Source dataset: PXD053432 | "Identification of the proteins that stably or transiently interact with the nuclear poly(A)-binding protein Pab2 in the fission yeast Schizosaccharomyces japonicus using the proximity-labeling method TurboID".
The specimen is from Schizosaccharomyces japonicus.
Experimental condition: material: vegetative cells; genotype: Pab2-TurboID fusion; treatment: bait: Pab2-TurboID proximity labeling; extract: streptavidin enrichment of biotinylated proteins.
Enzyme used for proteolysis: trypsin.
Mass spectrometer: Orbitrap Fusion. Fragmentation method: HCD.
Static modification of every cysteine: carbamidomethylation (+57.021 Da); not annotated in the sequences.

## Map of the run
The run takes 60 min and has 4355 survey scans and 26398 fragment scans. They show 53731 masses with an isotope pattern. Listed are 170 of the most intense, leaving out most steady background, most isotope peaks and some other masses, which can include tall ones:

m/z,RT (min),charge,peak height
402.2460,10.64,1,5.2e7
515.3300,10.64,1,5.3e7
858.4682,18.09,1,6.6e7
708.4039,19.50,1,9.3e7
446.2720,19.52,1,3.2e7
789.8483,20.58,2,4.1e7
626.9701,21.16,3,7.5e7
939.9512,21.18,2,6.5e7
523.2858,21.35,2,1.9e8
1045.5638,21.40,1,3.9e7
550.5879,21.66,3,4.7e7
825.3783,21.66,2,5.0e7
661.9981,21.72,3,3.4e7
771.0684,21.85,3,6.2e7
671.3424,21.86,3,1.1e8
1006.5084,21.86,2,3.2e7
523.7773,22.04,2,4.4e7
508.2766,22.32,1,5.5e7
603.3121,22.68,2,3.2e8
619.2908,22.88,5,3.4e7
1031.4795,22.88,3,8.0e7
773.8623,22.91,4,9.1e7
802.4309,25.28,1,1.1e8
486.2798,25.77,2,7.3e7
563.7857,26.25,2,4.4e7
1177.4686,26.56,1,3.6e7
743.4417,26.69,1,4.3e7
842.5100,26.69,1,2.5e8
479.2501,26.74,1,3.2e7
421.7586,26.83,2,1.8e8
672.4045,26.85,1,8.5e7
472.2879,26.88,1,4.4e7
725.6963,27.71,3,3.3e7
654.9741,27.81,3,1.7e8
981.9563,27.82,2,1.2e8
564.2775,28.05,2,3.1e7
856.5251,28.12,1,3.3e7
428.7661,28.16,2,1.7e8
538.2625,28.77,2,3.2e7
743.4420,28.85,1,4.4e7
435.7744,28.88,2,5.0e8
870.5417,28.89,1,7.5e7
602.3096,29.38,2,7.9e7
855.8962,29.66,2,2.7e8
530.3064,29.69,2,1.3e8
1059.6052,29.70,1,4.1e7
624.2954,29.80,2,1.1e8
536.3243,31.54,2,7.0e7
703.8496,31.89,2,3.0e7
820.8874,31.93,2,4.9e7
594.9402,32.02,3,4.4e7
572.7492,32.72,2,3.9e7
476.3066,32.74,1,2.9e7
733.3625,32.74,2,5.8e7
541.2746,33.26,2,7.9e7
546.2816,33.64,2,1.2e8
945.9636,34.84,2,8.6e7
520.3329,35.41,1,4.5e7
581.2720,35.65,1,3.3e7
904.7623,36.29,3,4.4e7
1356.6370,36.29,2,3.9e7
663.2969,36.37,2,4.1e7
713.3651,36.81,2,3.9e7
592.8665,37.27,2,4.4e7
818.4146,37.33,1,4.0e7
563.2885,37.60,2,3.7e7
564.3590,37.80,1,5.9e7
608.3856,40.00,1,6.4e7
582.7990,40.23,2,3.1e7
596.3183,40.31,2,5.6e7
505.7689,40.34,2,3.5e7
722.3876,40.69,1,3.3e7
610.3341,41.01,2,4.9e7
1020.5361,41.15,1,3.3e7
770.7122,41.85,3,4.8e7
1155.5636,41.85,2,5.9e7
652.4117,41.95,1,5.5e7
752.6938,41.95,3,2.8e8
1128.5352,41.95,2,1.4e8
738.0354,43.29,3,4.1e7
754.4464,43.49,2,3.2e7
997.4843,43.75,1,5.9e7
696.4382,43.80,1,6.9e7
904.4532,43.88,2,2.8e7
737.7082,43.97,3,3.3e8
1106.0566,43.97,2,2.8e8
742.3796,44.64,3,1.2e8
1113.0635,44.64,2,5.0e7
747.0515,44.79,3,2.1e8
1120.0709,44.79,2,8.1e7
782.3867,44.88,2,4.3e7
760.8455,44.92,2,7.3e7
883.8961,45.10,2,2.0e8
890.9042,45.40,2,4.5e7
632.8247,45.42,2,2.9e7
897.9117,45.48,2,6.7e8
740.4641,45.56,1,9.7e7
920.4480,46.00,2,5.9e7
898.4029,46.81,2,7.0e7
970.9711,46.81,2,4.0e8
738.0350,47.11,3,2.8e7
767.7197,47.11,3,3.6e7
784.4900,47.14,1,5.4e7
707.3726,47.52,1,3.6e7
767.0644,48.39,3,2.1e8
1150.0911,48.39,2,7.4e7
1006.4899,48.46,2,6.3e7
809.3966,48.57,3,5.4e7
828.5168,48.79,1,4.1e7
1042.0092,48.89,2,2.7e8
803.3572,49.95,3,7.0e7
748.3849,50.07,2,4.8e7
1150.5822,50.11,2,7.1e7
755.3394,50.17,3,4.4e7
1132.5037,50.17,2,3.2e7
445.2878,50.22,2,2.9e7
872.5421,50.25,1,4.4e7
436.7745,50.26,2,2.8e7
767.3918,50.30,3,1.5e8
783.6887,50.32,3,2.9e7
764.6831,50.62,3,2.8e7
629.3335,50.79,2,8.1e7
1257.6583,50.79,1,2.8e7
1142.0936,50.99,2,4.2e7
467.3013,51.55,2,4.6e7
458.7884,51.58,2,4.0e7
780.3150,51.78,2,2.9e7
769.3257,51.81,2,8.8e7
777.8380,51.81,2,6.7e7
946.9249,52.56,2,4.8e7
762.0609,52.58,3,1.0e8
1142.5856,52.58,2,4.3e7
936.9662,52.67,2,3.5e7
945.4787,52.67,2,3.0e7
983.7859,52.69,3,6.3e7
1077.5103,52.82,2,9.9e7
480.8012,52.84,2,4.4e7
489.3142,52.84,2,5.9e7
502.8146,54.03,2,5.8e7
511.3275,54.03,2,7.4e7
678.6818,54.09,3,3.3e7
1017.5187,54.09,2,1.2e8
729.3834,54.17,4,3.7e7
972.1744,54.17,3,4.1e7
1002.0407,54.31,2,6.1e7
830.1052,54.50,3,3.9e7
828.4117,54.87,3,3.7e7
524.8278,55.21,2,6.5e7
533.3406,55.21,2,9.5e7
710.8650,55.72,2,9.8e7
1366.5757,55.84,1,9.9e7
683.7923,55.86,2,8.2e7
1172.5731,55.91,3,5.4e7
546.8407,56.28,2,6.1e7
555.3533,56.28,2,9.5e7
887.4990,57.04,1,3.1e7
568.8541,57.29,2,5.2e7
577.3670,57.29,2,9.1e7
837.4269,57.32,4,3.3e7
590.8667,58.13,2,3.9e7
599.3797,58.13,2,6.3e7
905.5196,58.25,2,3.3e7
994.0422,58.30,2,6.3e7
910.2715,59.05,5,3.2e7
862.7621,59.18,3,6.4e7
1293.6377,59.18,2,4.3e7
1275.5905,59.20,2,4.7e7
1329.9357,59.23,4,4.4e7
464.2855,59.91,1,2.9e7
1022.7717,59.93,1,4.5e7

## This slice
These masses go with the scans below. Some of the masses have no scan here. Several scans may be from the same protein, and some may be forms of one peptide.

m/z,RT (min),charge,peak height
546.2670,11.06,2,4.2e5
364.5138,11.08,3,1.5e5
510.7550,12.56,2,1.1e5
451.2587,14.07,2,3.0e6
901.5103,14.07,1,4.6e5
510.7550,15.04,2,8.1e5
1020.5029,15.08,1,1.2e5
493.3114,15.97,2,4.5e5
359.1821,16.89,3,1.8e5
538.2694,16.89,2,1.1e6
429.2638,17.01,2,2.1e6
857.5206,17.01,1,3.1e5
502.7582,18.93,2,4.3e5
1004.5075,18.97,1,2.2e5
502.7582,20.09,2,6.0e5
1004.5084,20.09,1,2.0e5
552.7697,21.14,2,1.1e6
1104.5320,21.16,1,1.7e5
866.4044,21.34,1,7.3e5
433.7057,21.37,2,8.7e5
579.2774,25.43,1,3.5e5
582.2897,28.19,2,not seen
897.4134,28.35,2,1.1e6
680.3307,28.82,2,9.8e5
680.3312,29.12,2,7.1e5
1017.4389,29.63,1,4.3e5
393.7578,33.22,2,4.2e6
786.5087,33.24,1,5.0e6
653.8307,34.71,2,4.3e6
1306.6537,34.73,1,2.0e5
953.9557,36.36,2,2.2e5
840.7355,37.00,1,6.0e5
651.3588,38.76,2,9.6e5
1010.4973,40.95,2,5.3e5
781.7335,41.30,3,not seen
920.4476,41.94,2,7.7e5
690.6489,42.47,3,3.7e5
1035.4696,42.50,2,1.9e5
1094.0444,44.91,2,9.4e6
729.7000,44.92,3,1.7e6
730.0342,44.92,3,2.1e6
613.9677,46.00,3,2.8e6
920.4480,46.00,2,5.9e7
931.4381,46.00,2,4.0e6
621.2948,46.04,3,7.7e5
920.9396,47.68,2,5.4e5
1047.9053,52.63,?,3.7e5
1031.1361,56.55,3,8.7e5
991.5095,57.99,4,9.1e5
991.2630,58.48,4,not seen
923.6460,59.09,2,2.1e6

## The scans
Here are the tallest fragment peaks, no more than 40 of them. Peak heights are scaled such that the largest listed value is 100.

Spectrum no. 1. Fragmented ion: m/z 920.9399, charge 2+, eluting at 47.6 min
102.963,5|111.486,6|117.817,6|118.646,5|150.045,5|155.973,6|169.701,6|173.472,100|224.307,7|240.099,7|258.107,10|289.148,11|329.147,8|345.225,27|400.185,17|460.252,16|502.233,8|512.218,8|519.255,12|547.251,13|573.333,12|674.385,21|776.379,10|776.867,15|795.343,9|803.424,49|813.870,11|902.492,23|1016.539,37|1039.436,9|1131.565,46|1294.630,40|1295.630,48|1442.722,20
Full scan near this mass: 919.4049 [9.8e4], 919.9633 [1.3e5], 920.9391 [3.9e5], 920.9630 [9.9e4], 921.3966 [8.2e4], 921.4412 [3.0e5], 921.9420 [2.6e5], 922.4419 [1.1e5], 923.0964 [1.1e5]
Suggested sequence: AAEQFYDNVQ[Deamidated]TIDGLR
Estimated probability: 99%
Fragment assignments: y3 (345.225) | y4 (460.252) | y5 (573.333) | y6 (674.385) | y7 (803.424) | y8 (902.492) | y9 (1016.539) | y10 (1131.565) | y11 (1294.630) | b4 (400.185) | b5 (547.251) | y13-H2O²⁺ (776.379) | y13-NH3²⁺ (776.867) | a5 (519.255) | internal EQ-H2O (240.099) | internal EQ (258.107) | internal AEQ (329.147) | y11 isotope (1295.630)

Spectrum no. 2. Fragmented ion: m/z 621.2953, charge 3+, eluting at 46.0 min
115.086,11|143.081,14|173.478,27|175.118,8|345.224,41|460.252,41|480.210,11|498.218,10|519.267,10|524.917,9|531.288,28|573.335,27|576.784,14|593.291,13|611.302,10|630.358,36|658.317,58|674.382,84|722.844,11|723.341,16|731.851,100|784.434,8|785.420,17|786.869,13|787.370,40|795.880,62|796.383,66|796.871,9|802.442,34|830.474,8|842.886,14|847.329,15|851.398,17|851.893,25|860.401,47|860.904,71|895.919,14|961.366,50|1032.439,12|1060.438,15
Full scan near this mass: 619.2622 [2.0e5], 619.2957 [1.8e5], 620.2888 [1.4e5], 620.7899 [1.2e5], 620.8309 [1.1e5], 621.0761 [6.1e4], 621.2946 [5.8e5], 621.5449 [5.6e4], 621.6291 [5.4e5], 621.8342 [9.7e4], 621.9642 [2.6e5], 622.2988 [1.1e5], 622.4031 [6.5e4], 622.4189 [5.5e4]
Relative to scan 1, the neutral mass is about 21.00 Da heavier. Recurring here: scan 1's y3, y4, y5 and y6.
Suggested sequence: AAEQFYDNVQTIDGLR plus a sodium ion in place of a proton (+21.982 Da), site not determined
Estimated probability: 90%
Fragment assignments: y1 (175.118) | y3 (345.224) | y4 (460.252) | y5 (573.335) | y6 (674.382) | y7 (802.442) | y10²⁺ (576.784) | y11²⁺ (658.317) | y12²⁺ (731.851) | y13²⁺ (795.880) | y14²⁺ (860.401) | y15²⁺ (895.919) | b2 (143.081) | b7 (847.329) | b8 (961.366) | b9 (1060.438) | y7-H2O (784.434) | y7-NH3 (785.420) | y12-H2O²⁺ (722.844) | y12-NH3²⁺ (723.341) | y13-H2O²⁺ (786.869) | y13-NH3²⁺ (787.370) | y14-H2O²⁺ (851.398) | y14-NH3²⁺ (851.893) | a2 (115.086) | a9 (1032.439) | y13²⁺ isotope (796.383) | y14²⁺ isotope (860.904)

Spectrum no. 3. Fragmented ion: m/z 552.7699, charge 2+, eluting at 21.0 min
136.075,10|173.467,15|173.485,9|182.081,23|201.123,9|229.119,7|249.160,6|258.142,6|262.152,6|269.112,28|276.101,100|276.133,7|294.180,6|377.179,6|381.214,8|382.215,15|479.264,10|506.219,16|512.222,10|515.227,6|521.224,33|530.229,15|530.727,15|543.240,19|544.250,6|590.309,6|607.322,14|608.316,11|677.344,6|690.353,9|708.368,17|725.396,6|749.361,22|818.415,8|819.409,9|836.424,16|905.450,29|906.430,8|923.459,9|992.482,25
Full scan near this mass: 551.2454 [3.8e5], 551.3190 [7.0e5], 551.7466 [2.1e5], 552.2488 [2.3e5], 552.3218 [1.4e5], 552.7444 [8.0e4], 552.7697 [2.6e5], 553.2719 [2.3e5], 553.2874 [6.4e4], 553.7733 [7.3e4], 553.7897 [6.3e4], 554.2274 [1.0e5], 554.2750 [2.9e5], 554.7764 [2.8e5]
Suggested sequence: VELHQTQSY
Estimated probability: 99%
Fragment assignments: y1 (182.081) | y2 (269.112) | b2 (229.119) | b4 (479.264) | b5 (607.322) | b6 (708.368) | b7 (836.424) | b8 (923.459) | b6-H2O (690.353) | b7-H2O (818.415) | b7-NH3 (819.409) | b8-H2O (905.450) | b8-NH3 (906.430) | a2 (201.123) | parent-NH3²⁺ (544.250) | imm(Y) (136.075)

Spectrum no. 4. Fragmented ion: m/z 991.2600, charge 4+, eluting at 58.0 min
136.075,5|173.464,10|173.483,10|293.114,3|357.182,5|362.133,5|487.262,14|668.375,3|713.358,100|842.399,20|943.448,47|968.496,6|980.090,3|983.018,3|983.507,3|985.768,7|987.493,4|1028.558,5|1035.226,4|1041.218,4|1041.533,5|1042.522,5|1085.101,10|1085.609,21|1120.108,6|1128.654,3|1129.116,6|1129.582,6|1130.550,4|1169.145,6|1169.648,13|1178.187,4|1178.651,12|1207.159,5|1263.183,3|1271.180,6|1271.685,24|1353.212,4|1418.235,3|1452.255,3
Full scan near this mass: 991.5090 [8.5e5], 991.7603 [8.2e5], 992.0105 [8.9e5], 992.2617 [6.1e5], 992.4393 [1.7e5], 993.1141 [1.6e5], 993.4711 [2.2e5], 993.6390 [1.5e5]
Suggested sequence: IQVNNVSPDKNELLLQHLLSVGEYESVTEPEPNTR
Estimated probability: 90%
Fragment assignments: y4 (487.262) | y6 (713.358) | y6²⁺ (357.182) | y7 (842.399) | y8 (943.448) | y9 (1042.522) | b6 (668.375) | b18²⁺ (1028.558) | b19²⁺ (1085.101) | b23²⁺ (1271.180) | b20-NH3²⁺ (1120.108) | b21-H2O²⁺ (1169.145) | b21-NH3²⁺ (1169.648) | b26-NH3²⁺ (1452.255) | internal EY (293.114) | imm(Y) (136.075) | b19²⁺ isotope (1085.609)

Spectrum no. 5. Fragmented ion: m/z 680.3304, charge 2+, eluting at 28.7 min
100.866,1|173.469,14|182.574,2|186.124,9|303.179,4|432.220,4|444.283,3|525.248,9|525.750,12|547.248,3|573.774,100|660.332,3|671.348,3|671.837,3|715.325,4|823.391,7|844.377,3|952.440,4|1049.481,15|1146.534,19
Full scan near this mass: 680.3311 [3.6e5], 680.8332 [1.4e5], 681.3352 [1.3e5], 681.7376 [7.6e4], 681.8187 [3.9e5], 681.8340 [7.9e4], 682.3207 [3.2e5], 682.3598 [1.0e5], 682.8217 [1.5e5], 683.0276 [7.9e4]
Suggested sequence: NVPPEYLDEQR
Estimated probability: 99%
Fragment assignments: y2 (303.179) | y3 (432.220) | y4 (547.248) | y5 (660.332) | y6 (823.391) | y7 (952.440) | y8 (1049.481) | y8²⁺ (525.248) | y9 (1146.534) | y9²⁺ (573.774) | a2 (186.124) | internal PPEYLD (715.325) | y8²⁺ isotope (525.750)

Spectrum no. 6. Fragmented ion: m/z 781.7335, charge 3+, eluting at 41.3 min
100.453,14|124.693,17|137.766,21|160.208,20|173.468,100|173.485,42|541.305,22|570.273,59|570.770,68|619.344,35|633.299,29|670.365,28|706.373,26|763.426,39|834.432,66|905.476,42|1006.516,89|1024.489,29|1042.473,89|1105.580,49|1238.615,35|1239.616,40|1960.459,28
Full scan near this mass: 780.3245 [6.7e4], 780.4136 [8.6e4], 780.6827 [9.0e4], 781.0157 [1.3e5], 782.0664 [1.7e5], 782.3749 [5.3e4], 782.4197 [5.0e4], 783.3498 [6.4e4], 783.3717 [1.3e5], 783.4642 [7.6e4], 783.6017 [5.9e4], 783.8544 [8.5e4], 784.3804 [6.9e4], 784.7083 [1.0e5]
Suggested sequence: RGEVVQEEDPVVTAQSPDFLK
Estimated probability: 90%
Fragment assignments: y5 (619.344) | y6 (706.373) | y7 (834.432) | y8 (905.476) | y9 (1006.516) | y10 (1105.580) | b5 (541.305) | b9 (1042.473) | b10²⁺ (570.273) | b11 (1238.615) | b10²⁺ isotope (570.770) | b11 isotope (1239.616)

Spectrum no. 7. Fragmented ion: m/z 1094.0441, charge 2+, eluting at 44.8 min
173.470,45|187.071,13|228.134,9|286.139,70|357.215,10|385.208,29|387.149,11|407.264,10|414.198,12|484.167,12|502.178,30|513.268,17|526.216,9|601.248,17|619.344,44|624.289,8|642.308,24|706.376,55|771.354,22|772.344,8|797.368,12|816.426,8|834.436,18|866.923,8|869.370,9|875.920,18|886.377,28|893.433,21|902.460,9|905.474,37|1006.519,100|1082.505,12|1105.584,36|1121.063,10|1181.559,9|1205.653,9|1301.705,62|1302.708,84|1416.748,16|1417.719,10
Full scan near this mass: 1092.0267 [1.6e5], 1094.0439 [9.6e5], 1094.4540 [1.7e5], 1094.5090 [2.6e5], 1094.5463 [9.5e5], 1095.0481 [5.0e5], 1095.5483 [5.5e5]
Compared with scan 6, the neutral mass is about 156.11 Da lighter. Shared peaks include that scan's y5, y6, y7, y8, y9 and y10. Shifted by that mass: scan 6's b5 to 385.208 (b4 here), b9 to 886.377 (b8 here), b11 to 1082.505 (b10 here).
Suggested sequence: GEVVQEEDPVVTAQSPDFLK
Estimated probability: 99%
Fragment assignments: y3 (407.264) | y5 (619.344) | y6 (706.376) | y7 (834.436) | y8 (905.474) | y9 (1006.519) | y10 (1105.584) | y12 (1301.705) | y13 (1416.748) | b2 (187.071) | b3 (286.139) | b4 (385.208) | b5 (513.268) | b6 (642.308) | b7 (771.354) | b8 (886.377) | b10 (1082.505) | b11 (1181.559) | y7-H2O (816.426) | y16-NH3²⁺ (893.433) | a4 (357.215) | internal VQ (228.134) | internal QEE (387.149) | internal QEED (502.178) | y12 isotope (1302.708)

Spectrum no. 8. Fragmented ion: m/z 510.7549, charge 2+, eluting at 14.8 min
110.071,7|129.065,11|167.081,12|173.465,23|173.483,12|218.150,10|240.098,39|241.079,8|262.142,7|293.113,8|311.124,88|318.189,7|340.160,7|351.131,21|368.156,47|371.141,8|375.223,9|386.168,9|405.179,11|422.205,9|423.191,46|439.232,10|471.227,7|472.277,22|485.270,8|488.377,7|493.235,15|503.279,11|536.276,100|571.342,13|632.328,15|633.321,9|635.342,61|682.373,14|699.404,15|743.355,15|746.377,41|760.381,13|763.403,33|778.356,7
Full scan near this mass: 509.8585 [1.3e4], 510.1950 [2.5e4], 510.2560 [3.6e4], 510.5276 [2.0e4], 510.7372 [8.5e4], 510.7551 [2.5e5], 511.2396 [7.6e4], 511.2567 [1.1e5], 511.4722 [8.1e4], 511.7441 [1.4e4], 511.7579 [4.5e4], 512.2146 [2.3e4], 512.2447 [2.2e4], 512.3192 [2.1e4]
Suggested sequence: EQQVLM[Oxidation]EK
Estimated probability: 98%
Fragment assignments: y3 (423.191) | y4 (536.276) | y5 (635.342) | y6 (763.403) | b3 (386.168) | y3-H2O (405.179) | y4-CH4SO (472.277) | y5-CH4SO (571.342) | y6-CH4SO (699.404) | y6-NH3 (746.377) | b2-H2O (240.098) | b2-NH3 (241.079) | b3-H2O (368.156)
Likely co-fragmented peptide: EMQEQLDK, charge 2, m/z 510.74; its peaks: y2 (262.142) | y3 (375.223) | y4 (503.279) | y5 (632.328) | y6 (760.381)

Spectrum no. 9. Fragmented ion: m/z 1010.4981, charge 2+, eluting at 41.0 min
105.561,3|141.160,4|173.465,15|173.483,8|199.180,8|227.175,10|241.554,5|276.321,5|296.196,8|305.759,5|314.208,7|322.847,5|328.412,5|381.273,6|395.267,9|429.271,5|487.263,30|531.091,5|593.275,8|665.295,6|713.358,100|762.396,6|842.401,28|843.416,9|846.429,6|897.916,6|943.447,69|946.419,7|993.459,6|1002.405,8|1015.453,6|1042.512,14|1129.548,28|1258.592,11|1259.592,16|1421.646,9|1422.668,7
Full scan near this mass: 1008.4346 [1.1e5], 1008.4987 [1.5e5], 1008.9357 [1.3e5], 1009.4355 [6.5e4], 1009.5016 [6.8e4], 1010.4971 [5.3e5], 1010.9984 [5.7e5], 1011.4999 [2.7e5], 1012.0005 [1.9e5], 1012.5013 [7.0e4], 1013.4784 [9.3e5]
Compared with scan 4, the neutral mass is about 1942.03 Da lighter. Recurring here: scan 4's y4, y6, y7, y8 and y9.
Suggested sequence: LLSVGEYESVTEPEPNTR
Estimated probability: 99%
Fragment assignments: y4 (487.263) | y6 (713.358) | y7 (842.401) | y8 (943.447) | y9 (1042.512) | y10 (1129.548) | y11 (1258.592) | y12 (1421.646) | b2 (227.175) | b3 (314.208) | b7 (762.396) | b3-H2O (296.196) | b4-H2O (395.267) | a2 (199.180) | y11 isotope (1259.592)

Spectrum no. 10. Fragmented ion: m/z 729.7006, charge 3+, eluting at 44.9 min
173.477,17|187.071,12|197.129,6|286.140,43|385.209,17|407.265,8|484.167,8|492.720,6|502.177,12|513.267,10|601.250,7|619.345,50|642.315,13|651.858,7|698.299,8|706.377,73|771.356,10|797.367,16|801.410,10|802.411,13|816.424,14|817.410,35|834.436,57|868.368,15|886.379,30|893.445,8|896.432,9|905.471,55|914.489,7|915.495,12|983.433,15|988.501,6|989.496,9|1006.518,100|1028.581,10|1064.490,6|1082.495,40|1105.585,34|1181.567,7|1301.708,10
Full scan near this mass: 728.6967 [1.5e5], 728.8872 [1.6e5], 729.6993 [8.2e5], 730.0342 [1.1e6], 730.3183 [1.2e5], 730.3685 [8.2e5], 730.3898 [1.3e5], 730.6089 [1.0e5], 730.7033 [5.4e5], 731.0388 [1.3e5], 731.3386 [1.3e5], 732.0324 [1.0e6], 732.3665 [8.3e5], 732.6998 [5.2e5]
The same neutral mass as scan 7, in a different charge state and at about the same time. Shared peaks include that scan's y3, y5, y6, y7, y8, y9, y10 and y12.
Suggested sequence: GEVVQEEDPVVTAQSPDFLK
Estimated probability: 99%
Fragment assignments: y3 (407.265) | y5 (619.345) | y6 (706.377) | y7 (834.436) | y8 (905.471) | y9 (1006.518) | y10 (1105.585) | y12 (1301.708) | b2 (187.071) | b3 (286.140) | b4 (385.209) | b5 (513.267) | b6 (642.315) | b7 (771.356) | b8 (886.379) | b9 (983.433) | b10 (1082.495) | b11 (1181.567) | y7-H2O (816.424) | y7-NH3 (817.410) | y9-H2O (988.501) | y9-NH3 (989.496) | b8-H2O (868.368) | b10-H2O (1064.490) | internal PV (197.129) | internal QEED (502.177)

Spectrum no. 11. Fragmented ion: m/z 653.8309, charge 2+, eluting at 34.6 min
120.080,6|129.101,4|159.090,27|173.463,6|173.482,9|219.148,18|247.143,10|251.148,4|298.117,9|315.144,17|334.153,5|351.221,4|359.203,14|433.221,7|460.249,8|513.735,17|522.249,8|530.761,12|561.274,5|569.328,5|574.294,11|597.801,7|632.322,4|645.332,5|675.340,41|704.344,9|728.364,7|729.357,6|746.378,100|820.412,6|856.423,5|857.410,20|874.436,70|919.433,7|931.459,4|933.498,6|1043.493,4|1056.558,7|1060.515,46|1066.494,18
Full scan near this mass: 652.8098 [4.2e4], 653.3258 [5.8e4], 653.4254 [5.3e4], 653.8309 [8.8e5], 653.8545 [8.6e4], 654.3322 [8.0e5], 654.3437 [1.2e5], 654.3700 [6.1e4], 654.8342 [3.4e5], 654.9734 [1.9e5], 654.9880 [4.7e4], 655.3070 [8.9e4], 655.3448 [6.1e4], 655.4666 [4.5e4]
Suggested sequence: VFWQATNTPSR
Estimated probability: 99%
Fragment assignments: y3 (359.203) | y4 (460.249) | y5 (574.294) | y6 (675.340) | y7 (746.378) | y8 (874.436) | y9 (1060.515) | y9²⁺ (530.761) | b2 (247.143) | b3 (433.221) | b5 (632.322) | y7-H2O (728.364) | y7-NH3 (729.357) | y8-H2O (856.423) | y8-NH3 (857.410) | y9-NH3 (1043.493) | y9-NH3²⁺ (522.249) | a2 (219.148) | internal WQ (315.144) | internal FW (334.153) | imm(F) (120.080) | imm(W) (159.090)

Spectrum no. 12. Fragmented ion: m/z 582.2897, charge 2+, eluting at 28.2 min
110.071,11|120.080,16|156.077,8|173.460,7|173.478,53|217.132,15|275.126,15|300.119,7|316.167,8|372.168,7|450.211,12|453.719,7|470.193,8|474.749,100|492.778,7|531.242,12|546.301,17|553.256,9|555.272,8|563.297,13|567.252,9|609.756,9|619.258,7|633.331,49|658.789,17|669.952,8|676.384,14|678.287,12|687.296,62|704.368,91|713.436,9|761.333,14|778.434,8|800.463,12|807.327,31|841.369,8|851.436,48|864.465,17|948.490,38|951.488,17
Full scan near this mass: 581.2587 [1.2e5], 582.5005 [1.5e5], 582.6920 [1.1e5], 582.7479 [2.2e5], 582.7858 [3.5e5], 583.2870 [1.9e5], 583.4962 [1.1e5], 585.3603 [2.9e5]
Suggested sequence: DPSSTILQM[Oxidation]R
Estimated probability: 90%
Fragment assignments: y3 (450.211) | y4 (563.297) | y5 (676.384) | y7 (864.465) | y8 (951.488) | b3 (300.119) | y7-CH4SO (800.463) | b5-H2O (470.193)
Likely co-fragmented peptide: TDPFASANVSR, charge 2, m/z 582.79; its peaks: y5 (546.301) | y6 (633.331) | y7 (704.368) | y8 (851.436) | y9 (948.490)

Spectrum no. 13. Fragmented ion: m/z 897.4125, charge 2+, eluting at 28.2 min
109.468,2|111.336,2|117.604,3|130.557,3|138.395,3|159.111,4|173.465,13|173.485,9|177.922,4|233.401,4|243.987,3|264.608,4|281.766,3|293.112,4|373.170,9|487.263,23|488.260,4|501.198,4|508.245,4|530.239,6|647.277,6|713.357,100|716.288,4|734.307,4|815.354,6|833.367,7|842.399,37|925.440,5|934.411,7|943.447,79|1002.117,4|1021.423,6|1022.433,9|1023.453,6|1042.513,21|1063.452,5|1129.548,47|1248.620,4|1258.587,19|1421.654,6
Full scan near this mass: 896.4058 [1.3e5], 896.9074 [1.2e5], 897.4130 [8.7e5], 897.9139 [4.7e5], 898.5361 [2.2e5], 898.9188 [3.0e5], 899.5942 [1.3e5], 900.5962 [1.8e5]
Against scan 9, this peptide measures about 226.17 Da lighter. Shared peaks include that scan's y4, y6, y7, y8, y9, y10, y11 and y12.
Suggested sequence: SVGEYESVTEPEPNTR
Estimated probability: 99%
Fragment assignments: y4 (487.263) | y6 (713.357) | y7 (842.399) | y8 (943.447) | y9 (1042.513) | y10 (1129.548) | y11 (1258.587) | y12 (1421.654) | b4 (373.170) | y8-H2O (925.440) | b8-H2O (833.367) | b9-H2O (934.411) | b10-H2O (1063.452) | a2 (159.111) | internal EY (293.112)

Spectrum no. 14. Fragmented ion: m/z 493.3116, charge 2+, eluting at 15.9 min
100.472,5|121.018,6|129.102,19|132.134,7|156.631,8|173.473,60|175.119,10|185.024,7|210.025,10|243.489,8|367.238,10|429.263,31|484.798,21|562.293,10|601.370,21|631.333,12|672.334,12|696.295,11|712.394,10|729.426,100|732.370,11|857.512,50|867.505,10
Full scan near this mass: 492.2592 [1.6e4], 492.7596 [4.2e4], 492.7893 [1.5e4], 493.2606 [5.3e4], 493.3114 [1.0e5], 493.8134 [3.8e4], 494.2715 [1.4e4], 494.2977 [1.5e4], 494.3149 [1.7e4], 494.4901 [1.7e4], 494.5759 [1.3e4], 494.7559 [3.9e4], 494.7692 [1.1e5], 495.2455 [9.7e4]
Suggested sequence: KKQELALR
Estimated probability: 90%
Fragment assignments: y1 (175.119) | y5 (601.370) | y6 (729.426) | y7 (857.512) | y7²⁺ (429.263) | y6-NH3 (712.394) | parent-NH3²⁺ (484.798)

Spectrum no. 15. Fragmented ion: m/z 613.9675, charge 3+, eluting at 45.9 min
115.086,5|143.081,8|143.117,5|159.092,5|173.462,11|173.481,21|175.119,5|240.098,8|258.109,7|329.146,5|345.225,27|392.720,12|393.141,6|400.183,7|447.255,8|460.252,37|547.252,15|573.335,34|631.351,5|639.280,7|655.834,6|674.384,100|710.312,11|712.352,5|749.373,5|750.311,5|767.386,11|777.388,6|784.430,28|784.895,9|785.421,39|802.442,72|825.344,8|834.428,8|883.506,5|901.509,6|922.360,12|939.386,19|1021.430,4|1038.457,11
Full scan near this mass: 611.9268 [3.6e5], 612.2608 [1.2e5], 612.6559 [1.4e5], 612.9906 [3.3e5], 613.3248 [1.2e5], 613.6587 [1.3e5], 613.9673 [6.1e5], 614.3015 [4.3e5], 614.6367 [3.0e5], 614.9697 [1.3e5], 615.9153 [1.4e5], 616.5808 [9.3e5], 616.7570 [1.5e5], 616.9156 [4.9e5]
Relative to scan 1, this peptide measures about 0.98 Da lighter. The peaks in common include that scan's b4, b5, y3, y4, y5 and y6. Shifted by that mass: scan 1's y7 to 802.442, y8 to 901.509.
Suggested sequence: AAEQFYDNVQTIDGLR
Estimated probability: 99%
Fragment assignments: y1 (175.119) | y3 (345.225) | y4 (460.252) | y5 (573.335) | y6 (674.384) | y7 (802.442) | y8 (901.509) | y13²⁺ (784.895) | b2 (143.081) | b4 (400.183) | b5 (547.252) | b6 (710.312) | b7 (825.344) | b8 (939.386) | b9 (1038.457) | y7-H2O (784.430) | y7-NH3 (785.421) | y7-H2O²⁺ (392.720) | y8-H2O (883.506) | y12-NH3²⁺ (712.352) | b8-NH3 (922.360) | b9-NH3 (1021.430) | a2 (115.086) | internal EQ-H2O (240.098) | internal EQ (258.109) | internal AEQ (329.146) | internal YDN (393.141)

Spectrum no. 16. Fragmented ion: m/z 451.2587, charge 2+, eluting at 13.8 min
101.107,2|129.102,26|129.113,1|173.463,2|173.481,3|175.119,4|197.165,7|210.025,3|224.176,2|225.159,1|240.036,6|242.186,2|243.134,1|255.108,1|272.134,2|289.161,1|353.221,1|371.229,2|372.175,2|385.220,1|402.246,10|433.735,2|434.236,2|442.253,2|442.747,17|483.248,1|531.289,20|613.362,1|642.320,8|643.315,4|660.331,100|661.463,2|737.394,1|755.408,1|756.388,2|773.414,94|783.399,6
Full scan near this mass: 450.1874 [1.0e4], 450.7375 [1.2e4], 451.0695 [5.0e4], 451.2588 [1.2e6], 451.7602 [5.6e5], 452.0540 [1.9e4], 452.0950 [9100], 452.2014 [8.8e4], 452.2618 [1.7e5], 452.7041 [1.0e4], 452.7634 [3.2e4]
Suggested sequence: KLEEINR
Estimated probability: 99%
Fragment assignments: y1 (175.119) | y2 (289.161) | y3 (402.246) | y4 (531.289) | y5 (660.331) | y6 (773.414) | b2 (242.186) | b3 (371.229) | y2-NH3 (272.134) | y3-NH3 (385.220) | y5-H2O (642.320) | y6-H2O (755.408) | y6-NH3 (756.388) | b2-H2O (224.176) | b2-NH3 (225.159) | b3-H2O (353.221) | b4-NH3 (483.248) | a1 (101.107) | parent-H2O²⁺ (442.253) | parent-NH3²⁺ (442.747) | internal LE (243.134) | internal LEE (372.175) | imm(R) (129.113)

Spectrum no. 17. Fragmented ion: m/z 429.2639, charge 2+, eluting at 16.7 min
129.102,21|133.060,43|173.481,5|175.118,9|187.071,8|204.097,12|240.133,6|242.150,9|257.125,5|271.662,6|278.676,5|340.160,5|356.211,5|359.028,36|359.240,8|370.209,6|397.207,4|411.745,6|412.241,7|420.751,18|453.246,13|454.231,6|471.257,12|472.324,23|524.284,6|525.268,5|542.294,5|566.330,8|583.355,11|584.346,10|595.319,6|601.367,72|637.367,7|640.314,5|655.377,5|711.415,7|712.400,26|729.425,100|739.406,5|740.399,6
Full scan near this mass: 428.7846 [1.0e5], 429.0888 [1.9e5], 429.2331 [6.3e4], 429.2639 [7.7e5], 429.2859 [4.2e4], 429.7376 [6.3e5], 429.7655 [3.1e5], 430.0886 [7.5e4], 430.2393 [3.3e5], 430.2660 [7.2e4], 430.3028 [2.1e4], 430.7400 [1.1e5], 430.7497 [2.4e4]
Against scan 14, this peptide measures about 128.10 Da lighter. Shared peaks include scan 14's y1, y5 and y6.
Suggested sequence: KQELALR
Estimated probability: 99%
Fragment assignments: y1 (175.118) | y3 (359.240) | y4 (472.324) | y5 (601.367) | y6 (729.425) | y5-H2O (583.355) | y5-NH3 (584.346) | y6-H2O (711.415) | y6-NH3 (712.400) | y6-H2O²⁺ (356.211) | b2-NH3 (240.133) | parent-NH3²⁺ (420.751)

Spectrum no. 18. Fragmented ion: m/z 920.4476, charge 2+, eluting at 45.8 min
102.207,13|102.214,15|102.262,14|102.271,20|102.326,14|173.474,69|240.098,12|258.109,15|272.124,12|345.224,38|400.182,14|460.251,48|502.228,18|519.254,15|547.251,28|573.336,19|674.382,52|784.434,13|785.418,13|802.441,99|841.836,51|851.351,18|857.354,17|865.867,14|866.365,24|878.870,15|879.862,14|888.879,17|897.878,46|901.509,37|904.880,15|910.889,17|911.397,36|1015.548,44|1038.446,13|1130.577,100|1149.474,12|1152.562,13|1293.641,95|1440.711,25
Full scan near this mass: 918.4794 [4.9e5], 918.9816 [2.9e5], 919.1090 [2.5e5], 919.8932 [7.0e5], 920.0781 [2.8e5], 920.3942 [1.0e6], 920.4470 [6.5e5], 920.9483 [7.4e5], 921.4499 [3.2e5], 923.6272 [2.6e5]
Same neutral mass as scan 15, in a different charge state and at about the same time. Shared peaks include that scan's b5, b9, y3, y4, y5, y6, y7 and y8.
Suggested sequence: AAEQFYDNVQTIDGLR
Estimated probability: 99%
Fragment assignments: y3 (345.224) | y4 (460.251) | y5 (573.336) | y6 (674.382) | y7 (802.441) | y8 (901.509) | y9 (1015.548) | y10 (1130.577) | y11 (1293.641) | y12 (1440.711) | b3 (272.124) | b4 (400.182) | b5 (547.251) | b9 (1038.446) | y7-H2O (784.434) | y7-NH3 (785.418) | b10-NH3 (1149.474) | a5 (519.254) | internal EQ-H2O (240.098) | internal EQ (258.109)

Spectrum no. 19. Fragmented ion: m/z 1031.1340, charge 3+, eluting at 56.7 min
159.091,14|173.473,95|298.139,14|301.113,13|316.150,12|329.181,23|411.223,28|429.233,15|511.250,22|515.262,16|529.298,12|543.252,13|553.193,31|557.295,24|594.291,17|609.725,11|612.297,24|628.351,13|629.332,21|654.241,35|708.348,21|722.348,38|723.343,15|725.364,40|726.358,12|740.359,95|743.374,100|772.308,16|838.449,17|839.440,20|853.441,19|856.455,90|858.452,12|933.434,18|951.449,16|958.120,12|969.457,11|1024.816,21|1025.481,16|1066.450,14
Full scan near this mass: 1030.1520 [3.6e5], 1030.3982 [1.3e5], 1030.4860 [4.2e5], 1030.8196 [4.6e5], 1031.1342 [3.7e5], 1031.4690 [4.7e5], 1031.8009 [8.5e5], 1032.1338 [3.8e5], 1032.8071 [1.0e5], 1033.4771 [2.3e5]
Suggested sequence: DISLQWIPN[Deamidated]GVAATQPSENQTDATM[Oxidation]GNES
Estimated probability: 65%
Other contenders: DISLQWIPNGVAATQPSEN[Deamidated]QTDATM[Oxidation]GNES 15%; DISLQWIPNGVAATQPSENQTDATM[Oxidation]GNES isolated at M+1 5%
Fragment assignments, taking the likeliest candidate: y5 (553.193) | y6 (654.241) | b3 (316.150) | b4 (429.233) | b5 (557.295) | b6 (743.374) | b7 (856.455) | b3-H2O (298.139) | b4-H2O (411.223) | b6-H2O (725.364) | b6-NH3 (726.358) | b7-H2O (838.449) | b7-NH3 (839.440) | a5 (529.298) | internal GNE (301.113) | internal SLQ (329.181) | internal PN[Deamidated]GVAA (511.250) | internal SLQW (515.262) | imm(W) (159.091)

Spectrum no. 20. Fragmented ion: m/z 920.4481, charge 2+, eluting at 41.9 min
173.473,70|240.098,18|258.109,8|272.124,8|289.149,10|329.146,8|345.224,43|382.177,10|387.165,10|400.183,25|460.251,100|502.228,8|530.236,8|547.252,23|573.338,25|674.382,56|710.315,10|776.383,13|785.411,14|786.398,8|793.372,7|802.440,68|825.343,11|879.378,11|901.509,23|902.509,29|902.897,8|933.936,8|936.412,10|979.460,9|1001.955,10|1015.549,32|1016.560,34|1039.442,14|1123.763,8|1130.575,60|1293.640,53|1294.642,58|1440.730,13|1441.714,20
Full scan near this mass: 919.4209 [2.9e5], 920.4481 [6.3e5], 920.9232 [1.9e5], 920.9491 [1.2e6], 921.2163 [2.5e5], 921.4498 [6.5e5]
The same neutral mass as scan 15, at another charge, but 4 min earlier. The peaks in common include that scan's b6, b7, y3, y4, y5, y6, y7 and y8.
Suggested sequence: AAEQFYDNVQTIDGLR
Estimated probability: 99%
Fragment assignments: y3 (345.224) | y4 (460.251) | y5 (573.338) | y6 (674.382) | y7 (802.440) | y8 (901.509) | y9 (1015.549) | y10 (1130.575) | y11 (1293.640) | y12 (1440.730) | b3 (272.124) | b4 (400.183) | b5 (547.252) | b6 (710.315) | b7 (825.343) | y7-NH3 (785.411) | y13-NH3²⁺ (776.383) | b4-H2O (382.177) | internal EQ-H2O (240.098) | internal EQ (258.109) | internal AEQ (329.146) | y9 isotope (1016.560) | y11 isotope (1294.642)

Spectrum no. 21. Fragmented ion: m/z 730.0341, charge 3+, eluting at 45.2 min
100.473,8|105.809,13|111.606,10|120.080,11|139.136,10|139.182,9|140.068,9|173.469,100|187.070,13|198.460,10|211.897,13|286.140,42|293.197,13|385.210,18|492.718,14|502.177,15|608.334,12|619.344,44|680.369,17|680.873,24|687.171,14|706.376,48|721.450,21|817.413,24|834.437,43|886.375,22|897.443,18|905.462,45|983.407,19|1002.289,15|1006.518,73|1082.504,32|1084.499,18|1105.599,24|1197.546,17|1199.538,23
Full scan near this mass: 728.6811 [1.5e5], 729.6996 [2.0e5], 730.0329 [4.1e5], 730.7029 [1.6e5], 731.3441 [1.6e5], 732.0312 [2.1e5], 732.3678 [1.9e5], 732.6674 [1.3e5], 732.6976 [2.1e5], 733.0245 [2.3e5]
Suggested sequence: GEVVQEEDPVVTAQSPDFLK isolated at M+1
Estimated probability: 99%
Fragment assignments: y5 (619.344) | y6 (706.376) | y7 (834.437) | y8 (905.462) | y9 (1006.518) | y10 (1105.599) | b2 (187.070) | b3 (286.140) | b4 (385.210) | b8 (886.375) | b10 (1082.504) | y7-NH3 (817.413) | internal QEED (502.177) | imm(F) (120.080)

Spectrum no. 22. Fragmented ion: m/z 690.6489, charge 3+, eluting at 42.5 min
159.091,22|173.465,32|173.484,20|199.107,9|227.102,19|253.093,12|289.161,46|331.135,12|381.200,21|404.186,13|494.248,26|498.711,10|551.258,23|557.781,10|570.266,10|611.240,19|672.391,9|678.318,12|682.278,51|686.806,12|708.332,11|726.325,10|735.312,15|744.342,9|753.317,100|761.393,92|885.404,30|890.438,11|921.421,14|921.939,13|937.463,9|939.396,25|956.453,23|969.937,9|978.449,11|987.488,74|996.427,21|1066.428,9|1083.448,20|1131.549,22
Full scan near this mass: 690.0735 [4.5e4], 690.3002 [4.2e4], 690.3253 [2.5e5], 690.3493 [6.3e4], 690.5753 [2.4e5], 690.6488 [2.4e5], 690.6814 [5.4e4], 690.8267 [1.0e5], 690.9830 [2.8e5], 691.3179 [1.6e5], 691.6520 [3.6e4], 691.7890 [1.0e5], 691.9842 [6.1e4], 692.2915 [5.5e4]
Suggested sequence: DHASAEAAWGSPEPIFN[Deamidated]NR
Estimated probability: 98%
Fragment assignments: y2 (289.161) | y3 (404.186) | y4 (551.258) | y6 (761.393) | y6²⁺ (381.200) | y7 (890.438) | y8 (987.488) | y8²⁺ (494.248) | y10 (1131.549) | b2 (253.093) | b6 (611.240) | b7 (682.278) | b8 (753.317) | b9 (939.396) | b10 (996.427) | b10²⁺ (498.711) | b11 (1083.448) | b8-H2O (735.312) | internal PE-CO (199.107) | internal PE (227.102) | imm(W) (159.091)

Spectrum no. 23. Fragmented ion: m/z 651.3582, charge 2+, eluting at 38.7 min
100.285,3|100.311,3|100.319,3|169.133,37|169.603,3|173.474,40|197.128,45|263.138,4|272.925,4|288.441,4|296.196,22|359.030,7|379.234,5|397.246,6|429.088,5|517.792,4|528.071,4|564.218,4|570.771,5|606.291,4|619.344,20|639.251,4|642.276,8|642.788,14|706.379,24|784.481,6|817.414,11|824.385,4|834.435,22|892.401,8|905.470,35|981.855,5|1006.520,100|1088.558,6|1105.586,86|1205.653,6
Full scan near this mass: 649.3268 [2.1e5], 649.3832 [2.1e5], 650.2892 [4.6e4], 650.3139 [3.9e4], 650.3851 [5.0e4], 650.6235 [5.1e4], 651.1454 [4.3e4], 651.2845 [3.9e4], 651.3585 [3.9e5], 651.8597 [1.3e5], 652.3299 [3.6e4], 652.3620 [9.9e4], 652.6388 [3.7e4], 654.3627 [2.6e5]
Compared with scan 7, this peptide measures about 885.37 Da lighter. The peaks in common include that scan's y5, y6, y7, y8, y9 and y10. Moved by the same mass: that scan's b10 to 197.128 (b2 here), b11 to 296.196 (b3 here).
Suggested sequence: PVVTAQSPDFLK
Estimated probability: 99%
Fragment assignments: y5 (619.344) | y6 (706.379) | y7 (834.435) | y8 (905.470) | y9 (1006.520) | y10 (1105.586) | b2 (197.128) | b3 (296.196) | b4 (397.246) | y7-NH3 (817.414) | y10-NH3 (1088.558) | b4-H2O (379.234) | a2 (169.133)

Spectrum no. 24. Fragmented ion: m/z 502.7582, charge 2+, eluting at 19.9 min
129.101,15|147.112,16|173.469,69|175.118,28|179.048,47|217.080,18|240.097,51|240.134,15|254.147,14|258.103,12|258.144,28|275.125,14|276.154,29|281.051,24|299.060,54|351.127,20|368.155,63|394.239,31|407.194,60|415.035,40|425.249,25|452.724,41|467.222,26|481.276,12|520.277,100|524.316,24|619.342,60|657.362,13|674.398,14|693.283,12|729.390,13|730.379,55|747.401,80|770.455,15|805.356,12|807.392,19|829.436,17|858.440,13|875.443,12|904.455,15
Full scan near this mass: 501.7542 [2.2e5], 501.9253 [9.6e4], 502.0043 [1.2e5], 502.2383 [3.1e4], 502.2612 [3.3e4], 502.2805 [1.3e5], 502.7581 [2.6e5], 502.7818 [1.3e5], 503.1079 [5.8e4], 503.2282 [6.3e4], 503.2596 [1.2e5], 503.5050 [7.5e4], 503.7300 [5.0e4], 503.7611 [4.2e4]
Compared with scan 8, the neutral mass is about 15.99 Da lighter. Shifted by that mass: scan 8's y3 to 407.194, y4 to 520.277, y5 to 619.342, y6 to 747.401.
Suggested sequence: EQQVLMEK
Estimated probability: 99%
Fragment assignments: y1 (147.112) | y2 (276.154) | y3 (407.194) | y4 (520.277) | y5 (619.342) | y6 (747.401) | y1-H2O (129.101) | y2-H2O (258.144) | y6-H2O (729.390) | y6-NH3 (730.379) | y7-NH3 (858.440) | b2-H2O (240.097) | b3-H2O (368.155) | b4-H2O (467.222)

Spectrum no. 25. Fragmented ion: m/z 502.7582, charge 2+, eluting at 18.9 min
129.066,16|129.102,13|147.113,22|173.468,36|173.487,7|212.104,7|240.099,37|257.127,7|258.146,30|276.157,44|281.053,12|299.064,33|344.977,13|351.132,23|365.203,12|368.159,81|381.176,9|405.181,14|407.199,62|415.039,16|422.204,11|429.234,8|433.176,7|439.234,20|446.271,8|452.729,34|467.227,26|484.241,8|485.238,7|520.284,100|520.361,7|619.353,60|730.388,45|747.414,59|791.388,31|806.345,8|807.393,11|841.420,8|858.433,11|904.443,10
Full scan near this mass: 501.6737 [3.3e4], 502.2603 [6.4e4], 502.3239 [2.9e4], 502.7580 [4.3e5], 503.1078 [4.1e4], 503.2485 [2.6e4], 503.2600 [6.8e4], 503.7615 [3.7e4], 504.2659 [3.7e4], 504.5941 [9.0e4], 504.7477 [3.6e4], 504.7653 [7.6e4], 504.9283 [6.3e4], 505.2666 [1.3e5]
Same precursor as scan 24. Recurring here: that scan's y1, y2, y3, y4, y5 and y6.
Suggested sequence: EQQVLMEK
Estimated probability: 99%
Fragment assignments: y1 (147.113) | y2 (276.157) | y3 (407.199) | y4 (520.284) | y5 (619.353) | y6 (747.414) | b4 (485.238) | y1-H2O (129.102) | y2-H2O (258.146) | y6-NH3 (730.388) | y6-H2O²⁺ (365.203) | y7-H2O²⁺ (429.234) | b2-H2O (240.099) | b3-H2O (368.159) | b4-H2O (467.227) | internal QQ (257.127)

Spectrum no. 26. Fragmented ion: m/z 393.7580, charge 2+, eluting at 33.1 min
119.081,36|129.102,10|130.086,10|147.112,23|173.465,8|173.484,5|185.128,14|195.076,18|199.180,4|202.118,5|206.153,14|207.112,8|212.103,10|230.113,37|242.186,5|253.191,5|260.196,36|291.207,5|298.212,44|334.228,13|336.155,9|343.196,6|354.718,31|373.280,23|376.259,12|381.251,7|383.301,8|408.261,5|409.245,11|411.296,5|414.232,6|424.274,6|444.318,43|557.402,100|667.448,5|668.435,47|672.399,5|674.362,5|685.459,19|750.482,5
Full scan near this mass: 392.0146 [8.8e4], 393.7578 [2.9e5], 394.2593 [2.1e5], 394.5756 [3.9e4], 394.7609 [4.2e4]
Suggested sequence: TQLALLK
Estimated probability: 99%
Fragment assignments: y1 (147.112) | y2 (260.196) | y3 (373.280) | y4 (444.318) | y5 (557.402) | y6 (685.459) | b2 (230.113) | b3 (343.196) | b4 (414.232) | y1-H2O (129.102) | y1-NH3 (130.086) | y2-H2O (242.186) | y6-NH3 (668.435) | b2-H2O (212.103) | a2 (202.118) | internal LA (185.128) | internal LAL (298.212) | internal LALL (411.296)

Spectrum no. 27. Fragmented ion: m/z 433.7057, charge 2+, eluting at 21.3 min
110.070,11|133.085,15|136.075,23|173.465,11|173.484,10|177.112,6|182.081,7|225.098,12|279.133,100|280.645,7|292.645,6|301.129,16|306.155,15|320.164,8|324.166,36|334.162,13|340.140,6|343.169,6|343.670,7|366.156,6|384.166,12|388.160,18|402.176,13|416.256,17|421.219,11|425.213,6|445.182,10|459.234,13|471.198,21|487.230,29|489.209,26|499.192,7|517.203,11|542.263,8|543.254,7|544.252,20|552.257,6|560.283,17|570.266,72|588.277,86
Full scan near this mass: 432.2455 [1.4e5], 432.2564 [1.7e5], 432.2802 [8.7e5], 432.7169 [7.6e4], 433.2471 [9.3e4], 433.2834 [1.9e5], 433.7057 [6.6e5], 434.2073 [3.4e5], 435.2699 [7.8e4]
Suggested sequence: VSHYTPY
Estimated probability: 95%
Fragment assignments: y1 (182.081) | y2 (279.133) | b3 (324.166) | b4 (487.230) | b5 (588.277) | b6²⁺ (343.169) | b3-H2O (306.155) | b5-H2O (570.266) | b6-H2O²⁺ (334.162) | a4 (459.234) | a5 (560.283) | internal SH (225.098) | internal HY (301.129) | internal HYT-H2O (384.166) | internal SHY (388.160) | internal HYT (402.176) | internal SHYT (489.209) | imm(H) (110.070) | imm(Y) (136.075)

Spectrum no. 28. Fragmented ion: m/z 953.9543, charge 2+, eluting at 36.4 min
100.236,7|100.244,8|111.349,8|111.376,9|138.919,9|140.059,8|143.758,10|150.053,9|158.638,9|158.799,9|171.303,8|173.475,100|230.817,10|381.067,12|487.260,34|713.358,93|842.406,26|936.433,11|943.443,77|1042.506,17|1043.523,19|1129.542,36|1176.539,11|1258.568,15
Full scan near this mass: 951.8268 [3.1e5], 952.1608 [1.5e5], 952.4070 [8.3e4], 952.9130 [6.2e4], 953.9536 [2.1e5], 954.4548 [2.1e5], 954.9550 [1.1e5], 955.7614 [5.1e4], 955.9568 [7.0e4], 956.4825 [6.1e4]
Compared with scan 13, the neutral mass is about 113.08 Da heavier. The peaks in common include that scan's y4, y6, y7, y8, y9, y10 and y11.
Suggested sequence: LSVGEYESVTEPEPNTR
Estimated probability: 90%
Fragment assignments: y4 (487.260) | y6 (713.358) | y7 (842.406) | y8 (943.443) | y9 (1042.506) | y10 (1129.542) | y11 (1258.568) | b11-H2O (1176.539)

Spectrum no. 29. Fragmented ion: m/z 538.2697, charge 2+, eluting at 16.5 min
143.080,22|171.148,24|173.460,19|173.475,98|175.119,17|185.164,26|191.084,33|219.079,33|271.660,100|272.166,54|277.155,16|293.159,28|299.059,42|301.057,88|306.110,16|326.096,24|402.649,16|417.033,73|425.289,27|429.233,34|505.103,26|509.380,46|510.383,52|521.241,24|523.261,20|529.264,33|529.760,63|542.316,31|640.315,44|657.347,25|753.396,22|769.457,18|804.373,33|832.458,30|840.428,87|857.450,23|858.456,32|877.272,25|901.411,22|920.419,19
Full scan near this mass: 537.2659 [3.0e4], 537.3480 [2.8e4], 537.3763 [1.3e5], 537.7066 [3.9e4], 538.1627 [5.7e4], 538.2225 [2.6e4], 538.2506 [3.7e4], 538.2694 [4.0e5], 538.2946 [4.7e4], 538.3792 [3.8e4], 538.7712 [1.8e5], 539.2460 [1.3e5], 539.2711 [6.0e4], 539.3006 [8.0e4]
Suggested sequence: SMSLDNRPR
Estimated probability: 99%
Fragment assignments: y1 (175.119) | y2 (272.166) | y4 (542.316) | y4²⁺ (271.660) | y5 (657.347) | y7 (857.450) | y7²⁺ (429.233) | b2 (219.079) | b3 (306.110) | b7 (804.373) | b8 (901.411) | y5-NH3 (640.315) | y6-NH3 (753.396) | y7-NH3 (840.428) | a2 (191.084) | parent-H2O²⁺ (529.264) | parent-NH3²⁺ (529.760)

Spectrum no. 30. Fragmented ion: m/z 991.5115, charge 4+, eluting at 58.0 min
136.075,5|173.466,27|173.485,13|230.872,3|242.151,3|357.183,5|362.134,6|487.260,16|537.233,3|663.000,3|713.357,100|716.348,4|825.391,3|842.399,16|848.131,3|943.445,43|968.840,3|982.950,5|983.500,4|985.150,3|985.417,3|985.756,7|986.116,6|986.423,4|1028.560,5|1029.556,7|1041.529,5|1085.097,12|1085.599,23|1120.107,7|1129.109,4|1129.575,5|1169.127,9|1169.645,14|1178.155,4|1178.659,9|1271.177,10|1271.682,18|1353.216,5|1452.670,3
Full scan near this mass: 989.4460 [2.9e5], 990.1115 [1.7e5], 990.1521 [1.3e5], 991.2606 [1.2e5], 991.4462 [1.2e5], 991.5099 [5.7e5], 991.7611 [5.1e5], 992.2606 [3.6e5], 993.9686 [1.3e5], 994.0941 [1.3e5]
Suggested sequence: IQVNNVSPDKNELLLQHLLSVGEYESVTEPEPNTR isolated at M+1
Estimated probability: 90%
Fragment assignments: y4 (487.260) | y6 (713.357) | y6²⁺ (357.183) | y7 (842.399) | y8 (943.445) | b2 (242.151) | b18²⁺ (1028.560) | b19²⁺ (1085.097) | b21²⁺ (1178.155) | b23²⁺ (1271.177) | b20-NH3²⁺ (1120.107) | b21-NH3²⁺ (1169.645) | imm(Y) (136.075) | b19²⁺ isotope (1085.599) | b21²⁺ isotope (1178.659) | b23²⁺ isotope (1271.682)

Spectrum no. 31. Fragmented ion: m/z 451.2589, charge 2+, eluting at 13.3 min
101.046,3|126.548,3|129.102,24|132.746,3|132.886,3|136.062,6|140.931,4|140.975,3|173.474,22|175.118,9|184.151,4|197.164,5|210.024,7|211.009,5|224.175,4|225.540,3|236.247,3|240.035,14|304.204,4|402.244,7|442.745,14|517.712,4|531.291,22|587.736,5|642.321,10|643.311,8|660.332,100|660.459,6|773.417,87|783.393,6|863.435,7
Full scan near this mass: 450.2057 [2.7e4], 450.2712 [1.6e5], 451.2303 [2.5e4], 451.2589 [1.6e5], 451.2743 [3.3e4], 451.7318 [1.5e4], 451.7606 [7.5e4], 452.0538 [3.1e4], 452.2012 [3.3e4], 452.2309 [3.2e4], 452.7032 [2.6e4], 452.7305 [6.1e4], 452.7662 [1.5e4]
The same precursor as scan 16 and at about the same time. Shared peaks include scan 16's y1, y3, y4, y5 and y6.
Suggested sequence: KLEEINR
Estimated probability: 99%
Fragment assignments: y1 (175.118) | y3 (402.244) | y4 (531.291) | y5 (660.332) | y6 (773.417) | y5-H2O (642.321) | y5-NH3 (643.311) | b2-H2O (224.175) | parent-NH3²⁺ (442.745)

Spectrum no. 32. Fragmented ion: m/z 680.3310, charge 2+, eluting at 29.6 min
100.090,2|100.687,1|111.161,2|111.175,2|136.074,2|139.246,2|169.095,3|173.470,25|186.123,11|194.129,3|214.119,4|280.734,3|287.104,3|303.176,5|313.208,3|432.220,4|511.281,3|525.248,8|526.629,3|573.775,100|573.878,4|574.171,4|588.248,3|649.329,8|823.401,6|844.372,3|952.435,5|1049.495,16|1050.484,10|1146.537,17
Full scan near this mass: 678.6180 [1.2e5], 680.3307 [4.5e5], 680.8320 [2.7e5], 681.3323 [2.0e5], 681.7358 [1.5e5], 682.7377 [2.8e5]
The same precursor as scan 5. Recurring here: scan 5's y2, y3, y6, y7, y8, y8²⁺, y9 and y9²⁺.
Suggested sequence: NVPPEYLDEQR
Estimated probability: 99%
Fragment assignments: y2 (303.176) | y3 (432.220) | y6 (823.401) | y7 (952.435) | y8 (1049.495) | y8²⁺ (525.248) | y9 (1146.537) | y9²⁺ (573.775) | b2 (214.119) | a2 (186.123) | imm(Y) (136.074)

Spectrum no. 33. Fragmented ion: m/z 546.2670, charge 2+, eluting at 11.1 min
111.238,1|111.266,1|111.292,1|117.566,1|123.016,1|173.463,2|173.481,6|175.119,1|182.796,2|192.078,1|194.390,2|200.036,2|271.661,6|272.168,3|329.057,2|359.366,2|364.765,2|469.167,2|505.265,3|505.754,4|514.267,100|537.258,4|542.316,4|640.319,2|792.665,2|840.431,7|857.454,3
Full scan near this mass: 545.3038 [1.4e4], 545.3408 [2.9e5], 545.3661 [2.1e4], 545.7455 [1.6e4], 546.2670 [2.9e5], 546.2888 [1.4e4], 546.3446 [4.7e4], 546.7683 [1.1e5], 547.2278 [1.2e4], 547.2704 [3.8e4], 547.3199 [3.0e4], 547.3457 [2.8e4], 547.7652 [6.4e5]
Compared with scan 29, the neutral mass is about 15.99 Da heavier. The peaks in common include scan 29's y1, y2, y4, y4²⁺ and y7.
Suggested sequence: SM[Oxidation]SLDNRPR
Estimated probability: 99%
Fragment assignments: y1 (175.119) | y2 (272.168) | y4 (542.316) | y4²⁺ (271.661) | y7 (857.454) | y5-NH3 (640.319) | y7-NH3 (840.431) | parent-CH4SO²⁺ (514.267) | parent-H2O²⁺ (537.258)

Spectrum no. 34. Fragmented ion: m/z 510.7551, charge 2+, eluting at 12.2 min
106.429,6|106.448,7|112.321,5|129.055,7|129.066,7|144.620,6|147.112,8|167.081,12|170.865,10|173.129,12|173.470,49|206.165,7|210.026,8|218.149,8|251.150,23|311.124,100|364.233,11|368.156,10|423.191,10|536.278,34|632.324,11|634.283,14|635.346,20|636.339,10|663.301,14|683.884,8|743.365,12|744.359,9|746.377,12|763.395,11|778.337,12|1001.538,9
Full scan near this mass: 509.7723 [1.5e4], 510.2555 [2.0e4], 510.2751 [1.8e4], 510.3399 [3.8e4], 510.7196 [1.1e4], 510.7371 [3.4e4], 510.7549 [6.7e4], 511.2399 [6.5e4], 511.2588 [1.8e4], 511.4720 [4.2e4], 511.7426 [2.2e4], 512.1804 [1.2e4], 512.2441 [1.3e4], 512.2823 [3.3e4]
Same precursor as scan 8, but 3 min earlier. Recurring here: that scan's y3, y4, y5 and y6.
Suggested sequence: EQQVLM[Oxidation]EK
Estimated probability: 99%
Fragment assignments: y1 (147.112) | y3 (423.191) | y4 (536.278) | y5 (635.346) | y6 (763.395) | y6-NH3 (746.377) | b3-H2O (368.156)

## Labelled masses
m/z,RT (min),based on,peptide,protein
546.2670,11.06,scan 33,SM[Oxidation]SLDNRPR,rmn1
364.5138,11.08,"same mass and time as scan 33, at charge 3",SM[Oxidation]SLDNRPR,rmn1
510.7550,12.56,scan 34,EQQVLM[Oxidation]EK,rmn1
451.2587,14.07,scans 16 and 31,KLEEINR,rmn1
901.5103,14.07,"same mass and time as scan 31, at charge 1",KLEEINR,rmn1
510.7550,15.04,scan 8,EQQVLM[Oxidation]EK,rmn1
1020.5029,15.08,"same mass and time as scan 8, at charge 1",EQQVLM[Oxidation]EK,rmn1
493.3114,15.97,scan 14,KKQELALR,rmn1
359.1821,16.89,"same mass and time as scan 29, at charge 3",SMSLDNRPR,rmn1
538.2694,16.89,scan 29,SMSLDNRPR,rmn1
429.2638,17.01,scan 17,KQELALR,rmn1
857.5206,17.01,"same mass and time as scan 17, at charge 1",KQELALR,rmn1
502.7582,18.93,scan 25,EQQVLMEK,rmn1
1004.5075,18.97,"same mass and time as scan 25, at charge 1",EQQVLMEK,rmn1
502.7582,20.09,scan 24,EQQVLMEK,rmn1
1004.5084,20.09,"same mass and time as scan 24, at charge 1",EQQVLMEK,rmn1
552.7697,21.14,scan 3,VELHQTQSY,rmn1
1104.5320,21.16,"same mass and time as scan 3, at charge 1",VELHQTQSY,rmn1
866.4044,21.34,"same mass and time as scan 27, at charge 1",VSHYTPY,rmn1
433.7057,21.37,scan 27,VSHYTPY,rmn1
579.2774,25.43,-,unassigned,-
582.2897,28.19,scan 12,DPSSTILQM[Oxidation]R,rmn1
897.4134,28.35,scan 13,SVGEYESVTEPEPNTR,rmn1
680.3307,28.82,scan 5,NVPPEYLDEQR,rmn1
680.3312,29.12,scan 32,NVPPEYLDEQR,rmn1
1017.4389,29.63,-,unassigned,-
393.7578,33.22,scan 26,TQLALLK,rmn1
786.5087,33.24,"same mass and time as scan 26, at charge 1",TQLALLK,rmn1
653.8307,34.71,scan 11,VFWQATNTPSR,rmn1
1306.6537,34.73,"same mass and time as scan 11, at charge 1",VFWQATNTPSR,rmn1
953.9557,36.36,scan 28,LSVGEYESVTEPEPNTR,rmn1
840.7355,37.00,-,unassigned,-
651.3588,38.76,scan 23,PVVTAQSPDFLK,rmn1
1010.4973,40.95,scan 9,LLSVGEYESVTEPEPNTR,rmn1
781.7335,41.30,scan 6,RGEVVQEEDPVVTAQSPDFLK,rmn1
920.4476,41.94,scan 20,AAEQFYDNVQTIDGLR,rmn1
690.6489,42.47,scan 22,DHASAEAAWGSPEPIFN[Deamidated]NR,rmn1
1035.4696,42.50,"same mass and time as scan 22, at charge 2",DHASAEAAWGSPEPIFN[Deamidated]NR,rmn1
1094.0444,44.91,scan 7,GEVVQEEDPVVTAQSPDFLK,rmn1
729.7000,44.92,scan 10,GEVVQEEDPVVTAQSPDFLK,rmn1
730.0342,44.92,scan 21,GEVVQEEDPVVTAQSPDFLK isolated at M+1,rmn1
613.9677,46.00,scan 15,AAEQFYDNVQTIDGLR,rmn1
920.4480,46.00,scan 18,AAEQFYDNVQTIDGLR,rmn1
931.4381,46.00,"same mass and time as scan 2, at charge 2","AAEQFYDNVQTIDGLR plus a sodium ion in place of a proton (+21.982 Da), site not determined",rmn1
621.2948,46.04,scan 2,"AAEQFYDNVQTIDGLR, carrying a sodium ion in place of a proton (+21.982 Da) at an undetermined site",rmn1
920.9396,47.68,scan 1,AAEQFYDNVQ[Deamidated]TIDGLR,rmn1
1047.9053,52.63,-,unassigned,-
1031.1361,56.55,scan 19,DISLQWIPN[Deamidated]GVAATQPSENQTDATM[Oxidation]GNES (uncertain),rmn1
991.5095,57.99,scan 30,IQVNNVSPDKNELLLQHLLSVGEYESVTEPEPNTR isolated at M+1,rmn1
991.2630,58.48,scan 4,IQVNNVSPDKNELLLQHLLSVGEYESVTEPEPNTR,rmn1
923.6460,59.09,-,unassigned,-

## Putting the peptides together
- Scans 1, 2, 3, 4, 5, 6, 7, 8, 9, 10, 11, 12, 13, 14, 15, 16, 17, 18, 19, 20, 21, 22, 23, 24, 25, 26, 27, 28, 29, 30, 31, 32, 33 and 34: 21 peptides of RNA-binding protein (rmn1, B6K5G4). These scans cover residues 239-259, 273-281, 288-306, 310-320, 333-339, 345-365, 387-401, 405-412, 429-435, 492-500, 502-536 and 545-589 of its 589 residues.